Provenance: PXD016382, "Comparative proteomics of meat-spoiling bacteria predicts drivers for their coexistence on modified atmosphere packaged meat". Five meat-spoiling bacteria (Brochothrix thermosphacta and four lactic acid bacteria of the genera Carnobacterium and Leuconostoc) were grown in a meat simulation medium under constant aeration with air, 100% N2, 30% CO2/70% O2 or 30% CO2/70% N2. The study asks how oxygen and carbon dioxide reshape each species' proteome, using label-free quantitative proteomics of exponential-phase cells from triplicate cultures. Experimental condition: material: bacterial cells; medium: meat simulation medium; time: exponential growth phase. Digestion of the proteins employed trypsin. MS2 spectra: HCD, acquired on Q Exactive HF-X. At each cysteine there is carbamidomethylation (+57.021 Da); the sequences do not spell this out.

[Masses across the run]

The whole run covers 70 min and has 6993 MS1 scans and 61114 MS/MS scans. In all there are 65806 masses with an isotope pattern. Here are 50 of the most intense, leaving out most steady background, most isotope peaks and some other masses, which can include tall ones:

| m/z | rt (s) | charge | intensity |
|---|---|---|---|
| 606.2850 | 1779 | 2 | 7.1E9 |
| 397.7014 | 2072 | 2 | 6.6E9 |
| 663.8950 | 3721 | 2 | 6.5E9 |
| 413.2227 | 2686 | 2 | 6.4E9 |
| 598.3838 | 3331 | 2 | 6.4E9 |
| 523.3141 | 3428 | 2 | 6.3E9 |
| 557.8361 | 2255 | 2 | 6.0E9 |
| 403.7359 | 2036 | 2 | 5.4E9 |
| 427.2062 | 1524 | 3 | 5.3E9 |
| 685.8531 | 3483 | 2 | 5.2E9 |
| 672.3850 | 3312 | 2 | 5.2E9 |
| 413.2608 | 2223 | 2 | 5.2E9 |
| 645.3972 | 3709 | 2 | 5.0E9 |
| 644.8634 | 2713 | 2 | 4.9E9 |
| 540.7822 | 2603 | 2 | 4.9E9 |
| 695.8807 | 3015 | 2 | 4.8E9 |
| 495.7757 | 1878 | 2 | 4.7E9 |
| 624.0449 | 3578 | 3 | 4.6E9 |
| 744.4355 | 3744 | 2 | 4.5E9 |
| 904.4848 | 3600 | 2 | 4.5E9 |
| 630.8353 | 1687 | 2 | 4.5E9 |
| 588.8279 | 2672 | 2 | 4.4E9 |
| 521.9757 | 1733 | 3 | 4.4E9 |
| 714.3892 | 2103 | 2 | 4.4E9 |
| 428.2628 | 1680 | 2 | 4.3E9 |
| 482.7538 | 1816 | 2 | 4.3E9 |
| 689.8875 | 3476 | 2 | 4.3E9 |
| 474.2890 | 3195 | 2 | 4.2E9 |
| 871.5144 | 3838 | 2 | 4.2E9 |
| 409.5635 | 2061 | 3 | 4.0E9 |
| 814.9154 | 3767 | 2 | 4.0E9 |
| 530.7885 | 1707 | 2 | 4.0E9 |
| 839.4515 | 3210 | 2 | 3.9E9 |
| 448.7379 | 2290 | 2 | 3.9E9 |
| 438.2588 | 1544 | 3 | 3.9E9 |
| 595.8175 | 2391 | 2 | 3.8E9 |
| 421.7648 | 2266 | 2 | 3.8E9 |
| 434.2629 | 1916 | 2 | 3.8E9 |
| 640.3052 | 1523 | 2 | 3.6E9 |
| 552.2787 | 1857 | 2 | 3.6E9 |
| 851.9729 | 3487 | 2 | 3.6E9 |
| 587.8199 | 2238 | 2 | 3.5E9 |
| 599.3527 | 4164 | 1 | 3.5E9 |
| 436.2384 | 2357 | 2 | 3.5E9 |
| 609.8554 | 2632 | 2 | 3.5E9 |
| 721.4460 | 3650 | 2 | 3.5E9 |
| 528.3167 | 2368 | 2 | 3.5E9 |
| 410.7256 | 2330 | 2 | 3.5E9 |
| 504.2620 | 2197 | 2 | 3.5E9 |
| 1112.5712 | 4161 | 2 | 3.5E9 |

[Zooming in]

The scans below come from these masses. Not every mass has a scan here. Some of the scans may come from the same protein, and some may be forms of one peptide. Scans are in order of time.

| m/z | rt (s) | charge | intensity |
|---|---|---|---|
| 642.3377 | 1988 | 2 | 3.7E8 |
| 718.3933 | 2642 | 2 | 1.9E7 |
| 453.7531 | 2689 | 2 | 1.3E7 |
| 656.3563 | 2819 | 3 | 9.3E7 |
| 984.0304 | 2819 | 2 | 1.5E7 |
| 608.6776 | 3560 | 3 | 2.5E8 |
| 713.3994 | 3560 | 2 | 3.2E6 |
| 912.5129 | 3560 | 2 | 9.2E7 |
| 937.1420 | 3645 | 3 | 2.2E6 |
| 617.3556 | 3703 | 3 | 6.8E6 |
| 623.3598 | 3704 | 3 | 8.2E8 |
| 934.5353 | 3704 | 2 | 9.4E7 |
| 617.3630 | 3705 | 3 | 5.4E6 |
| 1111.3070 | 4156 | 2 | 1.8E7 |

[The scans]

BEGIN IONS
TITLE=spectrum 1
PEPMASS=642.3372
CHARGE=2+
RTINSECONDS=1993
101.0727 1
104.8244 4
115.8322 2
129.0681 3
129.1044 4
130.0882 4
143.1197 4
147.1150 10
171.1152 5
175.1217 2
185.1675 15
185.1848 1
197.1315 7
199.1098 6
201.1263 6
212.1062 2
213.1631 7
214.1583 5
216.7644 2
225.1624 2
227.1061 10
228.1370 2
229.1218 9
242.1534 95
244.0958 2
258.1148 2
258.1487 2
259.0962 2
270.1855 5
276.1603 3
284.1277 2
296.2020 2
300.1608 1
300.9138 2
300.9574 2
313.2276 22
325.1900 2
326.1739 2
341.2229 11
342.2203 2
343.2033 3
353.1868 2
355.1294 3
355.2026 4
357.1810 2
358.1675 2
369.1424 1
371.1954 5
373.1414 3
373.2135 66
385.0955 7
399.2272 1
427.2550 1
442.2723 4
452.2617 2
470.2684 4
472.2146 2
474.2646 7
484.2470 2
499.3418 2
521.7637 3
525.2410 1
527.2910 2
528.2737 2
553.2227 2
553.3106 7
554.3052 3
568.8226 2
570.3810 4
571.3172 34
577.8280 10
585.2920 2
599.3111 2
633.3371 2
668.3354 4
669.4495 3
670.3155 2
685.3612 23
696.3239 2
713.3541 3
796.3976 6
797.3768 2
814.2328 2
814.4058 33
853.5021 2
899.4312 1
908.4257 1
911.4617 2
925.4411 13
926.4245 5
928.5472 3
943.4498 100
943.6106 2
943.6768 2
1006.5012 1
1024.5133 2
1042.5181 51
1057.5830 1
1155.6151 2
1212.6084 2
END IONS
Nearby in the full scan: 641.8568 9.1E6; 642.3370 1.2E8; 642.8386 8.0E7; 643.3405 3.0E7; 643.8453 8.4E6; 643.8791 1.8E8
Peak identities:
y1	147.1150
y2	276.1603
y3	373.2135
y4	474.2646
y5	571.3172
y6	685.3612
y7	814.4058
y8	943.4498
y9	1042.5181
y9²⁺	521.7637
y10	1155.6151
b2	129.0681
b3	242.1534
b4	341.2229
b5	470.2684
b6	599.3111
b7	713.3541
b9	911.4617
y1-H2O	129.1044
y1-NH3	130.0882
y2-H2O	258.1487
y3-H2O	355.2026
y5-H2O	553.3106
y6-NH3	668.3354
y7-H2O	796.3976
y7-NH3	797.3768
y8-H2O	925.4411
y8-NH3	926.4245
y9-H2O	1024.5133
b5-H2O	452.2617
b7-NH3	696.3239
a2	101.0727
a3	214.1583
a4	313.2276
a5	442.2723
parent-H2O²⁺	633.3371
int GL-CO	143.1197
int GL	171.1152
int LV-CO	185.1675
int PT	199.1098
int VE-CO	201.1263
int NP	212.1062
int LV	213.1631
int PE	227.1061
int VE	229.1218
int EN	244.0958
int EE	259.0962
int GLV	270.1855
int EEN-H2O	355.1294
int VEE	358.1675
int EEN	373.1414
int GLVE	399.2272
Call: AGLVEENPTPEK
Assignment confidence: 0.99
Other contenders: -

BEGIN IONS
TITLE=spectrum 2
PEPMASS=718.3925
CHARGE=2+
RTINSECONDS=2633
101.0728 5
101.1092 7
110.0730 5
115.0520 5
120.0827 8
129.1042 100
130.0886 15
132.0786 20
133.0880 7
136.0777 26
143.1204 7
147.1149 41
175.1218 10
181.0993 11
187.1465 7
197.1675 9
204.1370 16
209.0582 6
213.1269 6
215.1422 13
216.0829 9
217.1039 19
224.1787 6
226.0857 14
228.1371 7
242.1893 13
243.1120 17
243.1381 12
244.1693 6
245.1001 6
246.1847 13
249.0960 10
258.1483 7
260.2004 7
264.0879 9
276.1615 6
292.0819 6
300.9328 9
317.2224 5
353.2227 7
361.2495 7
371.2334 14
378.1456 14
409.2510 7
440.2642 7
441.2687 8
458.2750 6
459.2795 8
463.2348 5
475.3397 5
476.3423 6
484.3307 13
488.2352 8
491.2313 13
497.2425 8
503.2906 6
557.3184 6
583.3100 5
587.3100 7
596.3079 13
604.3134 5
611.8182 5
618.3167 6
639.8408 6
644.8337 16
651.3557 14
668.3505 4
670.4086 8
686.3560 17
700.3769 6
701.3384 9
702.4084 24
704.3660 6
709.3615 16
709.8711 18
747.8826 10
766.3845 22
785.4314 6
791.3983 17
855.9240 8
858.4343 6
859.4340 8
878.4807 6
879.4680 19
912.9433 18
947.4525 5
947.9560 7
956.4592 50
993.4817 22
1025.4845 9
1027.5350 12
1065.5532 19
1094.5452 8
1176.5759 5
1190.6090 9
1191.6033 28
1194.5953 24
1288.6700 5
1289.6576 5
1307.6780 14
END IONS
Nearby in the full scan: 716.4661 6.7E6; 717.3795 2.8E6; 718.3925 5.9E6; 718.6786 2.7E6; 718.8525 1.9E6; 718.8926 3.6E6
Peak identities:
y1	147.1149
y2	246.1847
y3	409.2510
y5	651.3557
y6	766.3845
y7	879.4680
y8	1065.5532
y9	1194.5953
y10	1307.6780
b2	242.1893
b3	371.2334
b4	557.3184
b5	670.4086
b6	785.4314
b8	1027.5350
b9	1190.6090
b10	1289.6576
y1-H2O	129.1042
y1-NH3	130.0886
y9-H2O	1176.5759
b2-H2O	224.1787
b3-H2O	353.2227
a1	101.1092
parent-NH3²⁺	709.8711
imm(Q)	101.0728
imm(Y)	136.0777
Call: KLEWIN[+0.9840]NQYVK
Assignment confidence: 0.99
Other contenders: -

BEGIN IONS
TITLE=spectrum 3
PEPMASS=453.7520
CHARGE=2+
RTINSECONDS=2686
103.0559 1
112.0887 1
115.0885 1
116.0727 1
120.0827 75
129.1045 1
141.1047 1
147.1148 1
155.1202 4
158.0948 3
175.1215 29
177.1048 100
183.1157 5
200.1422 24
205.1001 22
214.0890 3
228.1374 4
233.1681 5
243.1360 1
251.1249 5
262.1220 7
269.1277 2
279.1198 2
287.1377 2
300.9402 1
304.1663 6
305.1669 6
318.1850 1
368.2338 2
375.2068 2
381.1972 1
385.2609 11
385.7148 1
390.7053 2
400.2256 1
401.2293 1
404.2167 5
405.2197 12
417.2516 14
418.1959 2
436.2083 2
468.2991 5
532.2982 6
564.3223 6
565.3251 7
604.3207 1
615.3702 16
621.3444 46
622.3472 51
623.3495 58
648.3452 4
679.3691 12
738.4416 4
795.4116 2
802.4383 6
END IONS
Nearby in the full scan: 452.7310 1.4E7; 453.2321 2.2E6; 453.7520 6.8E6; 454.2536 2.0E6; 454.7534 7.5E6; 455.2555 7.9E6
Peak identities:
y1	175.1215
y3	385.2609
y4	532.2982
y5	679.3691
b2	228.1374
b3	375.2068
y1-NH3	158.0948
y3-NH3	368.2338
y4-CH4SO	468.2991
y5-CH4SO	615.3702
a2	200.1422
imm(R-NH3)	112.0887
imm(F)	120.0827
Call: NLFM[+15.9949]PIR
Assignment confidence: 0.98
Other contenders: -

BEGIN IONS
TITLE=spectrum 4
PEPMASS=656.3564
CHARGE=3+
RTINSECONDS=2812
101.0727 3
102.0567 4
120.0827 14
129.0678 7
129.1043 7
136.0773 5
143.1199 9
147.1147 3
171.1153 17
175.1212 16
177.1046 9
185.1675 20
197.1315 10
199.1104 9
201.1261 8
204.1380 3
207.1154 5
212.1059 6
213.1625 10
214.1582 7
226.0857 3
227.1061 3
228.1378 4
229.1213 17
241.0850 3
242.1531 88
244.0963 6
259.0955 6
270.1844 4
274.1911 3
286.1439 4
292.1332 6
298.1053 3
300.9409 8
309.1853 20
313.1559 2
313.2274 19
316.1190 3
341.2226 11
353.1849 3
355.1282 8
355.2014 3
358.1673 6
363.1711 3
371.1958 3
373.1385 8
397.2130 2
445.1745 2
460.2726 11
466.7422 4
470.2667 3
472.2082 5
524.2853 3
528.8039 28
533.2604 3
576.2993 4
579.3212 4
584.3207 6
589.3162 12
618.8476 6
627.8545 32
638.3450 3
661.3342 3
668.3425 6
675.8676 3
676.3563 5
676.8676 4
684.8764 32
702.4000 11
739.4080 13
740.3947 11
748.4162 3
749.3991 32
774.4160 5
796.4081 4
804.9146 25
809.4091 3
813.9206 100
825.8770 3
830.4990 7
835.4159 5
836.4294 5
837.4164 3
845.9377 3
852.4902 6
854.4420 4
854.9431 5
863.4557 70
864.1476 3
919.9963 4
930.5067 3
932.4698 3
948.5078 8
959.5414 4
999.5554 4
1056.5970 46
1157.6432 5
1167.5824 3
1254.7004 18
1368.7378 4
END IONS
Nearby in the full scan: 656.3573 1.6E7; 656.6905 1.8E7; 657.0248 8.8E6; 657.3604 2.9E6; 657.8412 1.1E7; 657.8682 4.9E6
Relative to scan 1, this peptide measures about 683.39 Da heavier. Recurring here: that scan's b2, b3, b4 and b5. Moved by the same mass: that scan's y1 to 830.4990 (y6 here), y2 to 959.5414 (y7 here), y3 to 1056.5970 (y8 here), y4 to 1157.6432 (y9 here), y5 to 1254.7004 (y10 here).
Peak identities:
y1	175.1212
y2	274.1911
y3	460.2726
y4	589.3162
y5	702.4000
y6	830.4990
y7	959.5414
y8	1056.5970
y8²⁺	528.8039
y9	1157.6432
y9²⁺	579.3212
y10	1254.7004
y10²⁺	627.8545
y11	1368.7378
y11²⁺	684.8764
y12²⁺	749.3991
y13²⁺	813.9206
y14²⁺	863.4557
y15²⁺	919.9963
y16²⁺	948.5078
b2	129.0678
b3	242.1531
b4	341.2226
b5	470.2667
y10-H2O²⁺	618.8476
y11-H2O²⁺	675.8676
y11-NH3²⁺	676.3563
y12-H2O²⁺	740.3947
y13-H2O²⁺	804.9146
y14-H2O²⁺	854.4420
y14-NH3²⁺	854.9431
a2	101.0727
a3	214.1582
a4	313.2274
int GL-CO	143.1199
int GL	171.1153
int LV-CO	185.1675
int PT	199.1104
int VE-CO	201.1261
int NP	212.1059
int LV	213.1625
int EN-H2O	226.0857
int PE	227.1061
int VE	229.1213
int EE-H2O	241.0850
int EN	244.0963
int EE	259.0955
int GLV	270.1844
int NPT	313.1559
int EEN-H2O	355.1282
int PEK	355.2014
int VEE	358.1673
int EEN	373.1385
int VEEN	472.2082
imm(E)	102.0567
Call: AGLVEENPTPEKIEWVR
Assignment confidence: 0.99
Other contenders: -

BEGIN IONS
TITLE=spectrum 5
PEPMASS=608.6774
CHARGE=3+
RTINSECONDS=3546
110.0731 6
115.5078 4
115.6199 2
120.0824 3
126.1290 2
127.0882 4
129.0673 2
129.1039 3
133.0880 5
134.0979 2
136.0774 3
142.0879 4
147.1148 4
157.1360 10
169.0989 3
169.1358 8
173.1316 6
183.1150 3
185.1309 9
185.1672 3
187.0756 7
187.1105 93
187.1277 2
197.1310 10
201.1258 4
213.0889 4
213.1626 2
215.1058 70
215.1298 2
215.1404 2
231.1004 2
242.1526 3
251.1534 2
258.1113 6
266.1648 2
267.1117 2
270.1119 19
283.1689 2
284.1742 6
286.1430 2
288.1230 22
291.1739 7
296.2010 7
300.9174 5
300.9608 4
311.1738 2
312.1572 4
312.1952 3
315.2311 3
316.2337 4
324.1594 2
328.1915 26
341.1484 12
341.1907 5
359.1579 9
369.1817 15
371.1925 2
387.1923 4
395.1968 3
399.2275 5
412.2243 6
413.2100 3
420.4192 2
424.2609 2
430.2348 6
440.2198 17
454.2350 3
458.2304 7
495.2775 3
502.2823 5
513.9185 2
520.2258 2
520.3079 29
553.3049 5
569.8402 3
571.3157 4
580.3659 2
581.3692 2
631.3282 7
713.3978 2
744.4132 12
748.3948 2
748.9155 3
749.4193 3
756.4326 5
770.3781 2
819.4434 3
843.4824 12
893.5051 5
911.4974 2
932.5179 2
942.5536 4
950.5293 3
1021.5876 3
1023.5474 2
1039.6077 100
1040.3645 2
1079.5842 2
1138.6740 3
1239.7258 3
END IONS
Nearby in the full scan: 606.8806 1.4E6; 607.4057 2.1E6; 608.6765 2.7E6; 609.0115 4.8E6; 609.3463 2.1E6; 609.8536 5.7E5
Peak identities:
y1	147.1148
y2	284.1742
y4	502.2823
y5	631.3282
y6	744.4132
y7	843.4824
y8	942.5536
y9	1039.6077
y9²⁺	520.3079
y10	1138.6740
y10²⁺	569.8402
y11	1239.7258
y13²⁺	713.3978
y14²⁺	748.9155
b2	215.1058
b3	328.1915
b4	399.2275
y1-H2O	129.1039
y2-H2O	266.1648
y9-H2O	1021.5876
a2	187.1105
int AG	129.0673
int LA-CO	157.1360
int VP-CO	169.1358
int TV-CO	173.1316
int TV-H2O	183.1150
int LA	185.1309
int VL-CO	185.1672
int GE	187.0756
int VP	197.1310
int TV	201.1258
int ET-H2O	213.0889
int VL	213.1626
int ET	231.1004
int LAG	242.1526
int AGE	258.1113
int GET-H2O	270.1119
int GET	288.1230
int VPV	296.2010
int AGET	359.1579
int GETV	387.1923
imm(H)	110.0731
imm(F)	120.0824
y14²⁺ M+1	749.4193
Call: DVLAGETVPVVLEAFHK
Assignment confidence: 0.99
Other contenders: -

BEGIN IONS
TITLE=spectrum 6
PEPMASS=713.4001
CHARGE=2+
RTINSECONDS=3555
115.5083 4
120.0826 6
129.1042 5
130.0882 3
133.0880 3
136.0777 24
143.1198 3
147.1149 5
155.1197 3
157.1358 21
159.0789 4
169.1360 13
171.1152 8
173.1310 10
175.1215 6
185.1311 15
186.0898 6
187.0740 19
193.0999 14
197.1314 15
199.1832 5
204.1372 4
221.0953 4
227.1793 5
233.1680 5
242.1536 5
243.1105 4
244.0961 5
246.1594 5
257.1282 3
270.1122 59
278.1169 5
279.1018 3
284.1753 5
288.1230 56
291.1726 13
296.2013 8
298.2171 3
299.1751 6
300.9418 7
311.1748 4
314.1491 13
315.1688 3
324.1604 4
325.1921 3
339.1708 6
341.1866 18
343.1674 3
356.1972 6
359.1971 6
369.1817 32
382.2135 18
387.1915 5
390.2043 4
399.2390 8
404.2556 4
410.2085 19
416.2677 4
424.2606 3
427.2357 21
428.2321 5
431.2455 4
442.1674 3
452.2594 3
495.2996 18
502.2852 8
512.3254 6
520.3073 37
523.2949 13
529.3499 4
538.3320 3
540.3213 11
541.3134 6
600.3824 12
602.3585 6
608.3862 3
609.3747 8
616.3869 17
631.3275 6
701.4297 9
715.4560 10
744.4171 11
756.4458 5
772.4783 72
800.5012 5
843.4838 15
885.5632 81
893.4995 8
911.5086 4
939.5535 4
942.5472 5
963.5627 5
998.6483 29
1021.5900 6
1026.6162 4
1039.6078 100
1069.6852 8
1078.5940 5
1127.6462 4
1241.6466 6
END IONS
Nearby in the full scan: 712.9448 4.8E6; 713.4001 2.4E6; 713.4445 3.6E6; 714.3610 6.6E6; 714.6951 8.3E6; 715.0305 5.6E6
Compared with scan 5, this peptide measures about 398.22 Da lighter. The two peak together, so the shorter may have broken off the longer in the ion source. Shared peaks include that scan's y2, y4, y5, y6, y7, y8, y9 and y9²⁺.
Peak identities:
y1	147.1149
y2	284.1753
y3	431.2455
y4	502.2852
y5	631.3275
y6	744.4171
y7	843.4838
y8	942.5472
y9	1039.6078
y9²⁺	520.3073
b2	187.0740
b3	288.1230
b4	387.1915
y1-H2O	129.1042
y1-NH3	130.0882
y9-H2O	1021.5900
b3-H2O	270.1122
b4-H2O	369.1817
a2	159.0789
a4	359.1971
int VPV	296.2013
int PVVLE	538.3320
imm(F)	120.0826
Call: GETVPVVLEAFHK
Assignment confidence: 0.99
Other contenders: -

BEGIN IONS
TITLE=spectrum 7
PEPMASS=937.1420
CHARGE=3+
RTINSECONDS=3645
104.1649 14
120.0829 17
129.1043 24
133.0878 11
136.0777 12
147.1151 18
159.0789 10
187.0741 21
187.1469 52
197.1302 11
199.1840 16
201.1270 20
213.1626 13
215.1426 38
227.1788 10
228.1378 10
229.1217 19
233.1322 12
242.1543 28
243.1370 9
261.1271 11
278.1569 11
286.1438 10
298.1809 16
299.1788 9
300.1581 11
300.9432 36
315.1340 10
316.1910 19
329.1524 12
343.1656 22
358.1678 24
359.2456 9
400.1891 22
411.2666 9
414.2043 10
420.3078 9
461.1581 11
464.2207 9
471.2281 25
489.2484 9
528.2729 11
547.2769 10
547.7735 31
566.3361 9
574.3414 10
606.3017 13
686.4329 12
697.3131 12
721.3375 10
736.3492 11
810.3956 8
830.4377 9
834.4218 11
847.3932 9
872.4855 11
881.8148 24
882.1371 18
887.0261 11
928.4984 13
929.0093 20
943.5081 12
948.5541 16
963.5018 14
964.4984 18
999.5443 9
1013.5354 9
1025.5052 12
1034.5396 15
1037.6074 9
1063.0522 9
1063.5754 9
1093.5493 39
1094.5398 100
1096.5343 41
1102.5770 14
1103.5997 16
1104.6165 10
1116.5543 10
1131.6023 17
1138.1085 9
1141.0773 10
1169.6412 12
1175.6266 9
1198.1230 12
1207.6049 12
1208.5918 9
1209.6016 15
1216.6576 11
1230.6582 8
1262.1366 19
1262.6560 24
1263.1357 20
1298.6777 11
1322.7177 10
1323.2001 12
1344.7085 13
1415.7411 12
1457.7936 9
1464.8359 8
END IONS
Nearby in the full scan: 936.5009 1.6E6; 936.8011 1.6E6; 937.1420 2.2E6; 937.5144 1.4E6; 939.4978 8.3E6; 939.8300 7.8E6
Peak identities: no assignments
Call: unidentified

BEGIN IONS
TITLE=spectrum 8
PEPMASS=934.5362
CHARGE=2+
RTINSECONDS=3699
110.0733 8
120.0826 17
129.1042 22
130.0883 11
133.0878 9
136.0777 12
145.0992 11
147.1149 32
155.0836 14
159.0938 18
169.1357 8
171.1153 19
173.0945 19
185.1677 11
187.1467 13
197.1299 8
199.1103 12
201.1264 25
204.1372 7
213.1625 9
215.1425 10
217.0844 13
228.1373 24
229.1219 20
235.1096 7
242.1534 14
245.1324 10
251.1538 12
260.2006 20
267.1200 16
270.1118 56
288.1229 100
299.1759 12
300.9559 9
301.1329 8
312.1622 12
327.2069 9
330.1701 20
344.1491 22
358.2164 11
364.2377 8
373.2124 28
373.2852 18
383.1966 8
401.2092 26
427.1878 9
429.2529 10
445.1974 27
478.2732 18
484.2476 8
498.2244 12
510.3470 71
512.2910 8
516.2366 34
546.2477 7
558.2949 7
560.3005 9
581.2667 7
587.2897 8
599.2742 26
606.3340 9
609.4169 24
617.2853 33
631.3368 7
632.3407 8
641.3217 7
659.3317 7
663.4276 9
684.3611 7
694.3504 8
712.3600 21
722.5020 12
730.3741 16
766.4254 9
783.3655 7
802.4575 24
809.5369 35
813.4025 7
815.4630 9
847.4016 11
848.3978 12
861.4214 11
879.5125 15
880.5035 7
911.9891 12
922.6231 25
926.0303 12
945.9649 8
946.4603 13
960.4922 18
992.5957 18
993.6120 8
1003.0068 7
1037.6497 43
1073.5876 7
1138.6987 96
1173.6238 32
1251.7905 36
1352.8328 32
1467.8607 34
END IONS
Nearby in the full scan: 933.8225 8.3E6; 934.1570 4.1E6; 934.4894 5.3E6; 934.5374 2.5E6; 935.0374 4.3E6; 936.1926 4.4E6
Peak identities:
y1	147.1149
y2	260.2006
y3	373.2852
y4	510.3470
y5	609.4169
y6	722.5020
y7	809.5369
y8	922.6231
y9	1037.6497
y10	1138.6987
y11	1251.7905
y12	1352.8328
y13	1467.8607
b2	173.0945
b3	288.1229
b4	401.2092
b5	516.2366
b6	617.2853
b7	730.3741
y1-H2O	129.1042
y1-NH3	130.0883
b2-H2O	155.0836
b3-H2O	270.1118
b4-H2O	383.1966
b5-H2O	498.2244
b6-H2O	599.2742
b7-H2O	712.3600
b8-H2O	813.4025
a2	145.0992
a4	373.2124
parent-NH3²⁺	926.0303
int LV-CO	185.1677
int TL-CO	187.1467
int TL-H2O	197.1299
int LS	201.1264
int LV	213.1625
int TL	215.1425
int TD	217.0844
int DL	229.1219
int HL	251.1538
int TDL-H2O	312.1622
int TDL	330.1701
int DLD	344.1491
int HLI	364.2377
int TDLD	445.1974
imm(H)	110.0733
Call: ATDLDTLTDLSLVHLIK
Assignment confidence: 0.99
Other contenders: -

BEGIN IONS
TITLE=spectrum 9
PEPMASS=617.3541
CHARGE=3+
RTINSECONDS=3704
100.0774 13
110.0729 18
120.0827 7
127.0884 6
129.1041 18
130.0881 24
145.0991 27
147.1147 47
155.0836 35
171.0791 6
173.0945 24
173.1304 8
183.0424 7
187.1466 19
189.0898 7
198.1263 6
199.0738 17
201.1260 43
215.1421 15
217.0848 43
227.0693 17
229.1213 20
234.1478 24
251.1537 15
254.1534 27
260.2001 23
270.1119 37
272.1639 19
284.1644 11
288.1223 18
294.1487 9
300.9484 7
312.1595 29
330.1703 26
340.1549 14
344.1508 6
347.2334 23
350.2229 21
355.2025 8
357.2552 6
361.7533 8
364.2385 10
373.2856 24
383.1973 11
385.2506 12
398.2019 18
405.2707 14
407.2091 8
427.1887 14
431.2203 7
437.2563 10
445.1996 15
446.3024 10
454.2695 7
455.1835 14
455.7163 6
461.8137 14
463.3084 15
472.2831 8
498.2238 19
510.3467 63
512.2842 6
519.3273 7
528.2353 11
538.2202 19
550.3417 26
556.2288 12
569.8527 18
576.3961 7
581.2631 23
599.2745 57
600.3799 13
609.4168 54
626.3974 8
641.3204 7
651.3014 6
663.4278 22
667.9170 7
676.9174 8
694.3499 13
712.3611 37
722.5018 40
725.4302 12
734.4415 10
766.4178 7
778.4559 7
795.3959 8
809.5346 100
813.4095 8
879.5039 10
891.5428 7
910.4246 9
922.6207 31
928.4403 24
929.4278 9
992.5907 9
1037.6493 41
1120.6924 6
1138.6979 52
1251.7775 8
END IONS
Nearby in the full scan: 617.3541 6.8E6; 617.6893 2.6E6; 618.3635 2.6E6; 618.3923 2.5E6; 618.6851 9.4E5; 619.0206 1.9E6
Against scan 8, the neutral mass is about 18.02 Da lighter. Recurring here: that scan's y4, y5, y6, y7, y8, y9, y10 and y11. Shifted by that mass: scan 8's b5 to 498.2238, b6 to 599.2745, b7 to 712.3611.
Peak identities:
y1	147.1147
y2	260.2001
y3	373.2856
y3²⁺	187.1466
y4	510.3467
y5	609.4168
y6	722.5018
y6²⁺	361.7533
y7	809.5346
y7²⁺	405.2707
y8	922.6207
y8²⁺	461.8137
y9	1037.6493
y9²⁺	519.3273
y10	1138.6979
y10²⁺	569.8527
y11	1251.7775
y11²⁺	626.3974
y12²⁺	676.9174
y13²⁺	725.4302
b2	173.0945
b3	288.1223
b5	498.2238
b6	599.2745
b7	712.3611
b8	813.4095
b9	928.4403
y1-H2O	129.1041
y1-NH3	130.0881
y10-H2O	1120.6924
y12-H2O²⁺	667.9170
b2-H2O	155.0836
b3-H2O	270.1119
b4-H2O	383.1973
b6-H2O	581.2631
b7-H2O	694.3499
b8-H2O	795.3959
b9-H2O	910.4246
a2	145.0991
int D[-18.0106]T-CO	171.0791
int LS-CO	173.1304
int TD-CO	189.0898
int D[-18.0106]T	199.0738
int LS	201.1260
int TL	215.1421
int TD	217.0848
int DL	229.1213
int HL	251.1537
int LD[-18.0106]T-H2O	294.1487
int LD[-18.0106]T	312.1595
int TDL	330.1703
int LVH	350.2229
int HLI	364.2385
int TDLD[-18.0106]	427.1887
int TLTD	431.2203
int SLVH	437.2563
int LVHL	463.3084
imm(H)	110.0729
Call: ATDLD[-18.0106]TLTDLSLVHLIK
Assignment confidence: 0.60
Other contenders: ATDLDT[-18.0106]LTDLSLVHLIK [0.20]
Too few site-determining ions to place the modification firmly.

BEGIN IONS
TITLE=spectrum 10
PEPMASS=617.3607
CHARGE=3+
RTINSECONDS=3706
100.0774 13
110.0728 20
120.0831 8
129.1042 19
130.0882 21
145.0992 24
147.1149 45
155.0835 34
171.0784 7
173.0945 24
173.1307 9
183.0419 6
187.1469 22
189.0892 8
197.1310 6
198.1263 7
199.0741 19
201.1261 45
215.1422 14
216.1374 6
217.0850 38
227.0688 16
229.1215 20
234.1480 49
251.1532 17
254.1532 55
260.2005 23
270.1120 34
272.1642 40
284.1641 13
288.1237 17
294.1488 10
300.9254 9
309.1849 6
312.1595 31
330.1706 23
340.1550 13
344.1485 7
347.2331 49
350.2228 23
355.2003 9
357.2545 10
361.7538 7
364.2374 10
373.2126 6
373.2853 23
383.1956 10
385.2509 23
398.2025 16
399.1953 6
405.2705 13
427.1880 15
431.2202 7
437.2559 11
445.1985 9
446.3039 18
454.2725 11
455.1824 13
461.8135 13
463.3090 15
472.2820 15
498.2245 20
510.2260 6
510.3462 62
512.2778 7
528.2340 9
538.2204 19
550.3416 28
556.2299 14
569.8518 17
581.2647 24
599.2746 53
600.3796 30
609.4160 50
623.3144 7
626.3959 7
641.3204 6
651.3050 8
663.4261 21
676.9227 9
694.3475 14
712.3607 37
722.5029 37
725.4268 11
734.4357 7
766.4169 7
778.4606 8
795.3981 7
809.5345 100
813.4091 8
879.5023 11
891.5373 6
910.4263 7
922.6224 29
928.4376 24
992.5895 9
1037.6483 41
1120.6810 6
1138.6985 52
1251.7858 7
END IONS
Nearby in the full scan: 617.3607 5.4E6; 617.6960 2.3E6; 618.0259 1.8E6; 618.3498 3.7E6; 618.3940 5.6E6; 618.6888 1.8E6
Peak identities: no assignments
Call: unassigned

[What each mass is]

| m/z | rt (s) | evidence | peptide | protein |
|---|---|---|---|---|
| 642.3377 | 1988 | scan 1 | AGLVEENPTPEK | gltX |
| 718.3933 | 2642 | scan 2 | KLEWIN[+0.9840]NQYVK | gltX |
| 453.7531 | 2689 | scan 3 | NLFM[+15.9949]PIR | gltX |
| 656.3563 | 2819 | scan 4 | AGLVEENPTPEKIEWVR | gltX |
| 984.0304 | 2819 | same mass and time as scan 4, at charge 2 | AGLVEENPTPEKIEWVR | gltX |
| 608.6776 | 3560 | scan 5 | DVLAGETVPVVLEAFHK | gltX |
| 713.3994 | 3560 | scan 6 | GETVPVVLEAFHK | gltX |
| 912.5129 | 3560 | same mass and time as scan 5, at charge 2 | DVLAGETVPVVLEAFHK | gltX |
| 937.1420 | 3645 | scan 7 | not assigned | - |
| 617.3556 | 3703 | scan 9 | ATDLD[-18.0106]TLTDLSLVHLIK (site uncertain) | gltX |
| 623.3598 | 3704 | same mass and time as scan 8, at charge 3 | ATDLDTLTDLSLVHLIK | gltX |
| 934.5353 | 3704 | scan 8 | ATDLDTLTDLSLVHLIK | gltX |
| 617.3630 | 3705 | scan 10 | not assigned | - |
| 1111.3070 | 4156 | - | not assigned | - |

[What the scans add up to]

- Scans 1, 2, 3, 4, 5, 6, 8 and 9: 7 peptides of Glutamate--tRNA ligase (gltX, A0A7Z8G574). These scans cover residues 322-366, 402-418 and 448-454 of its 490 residues.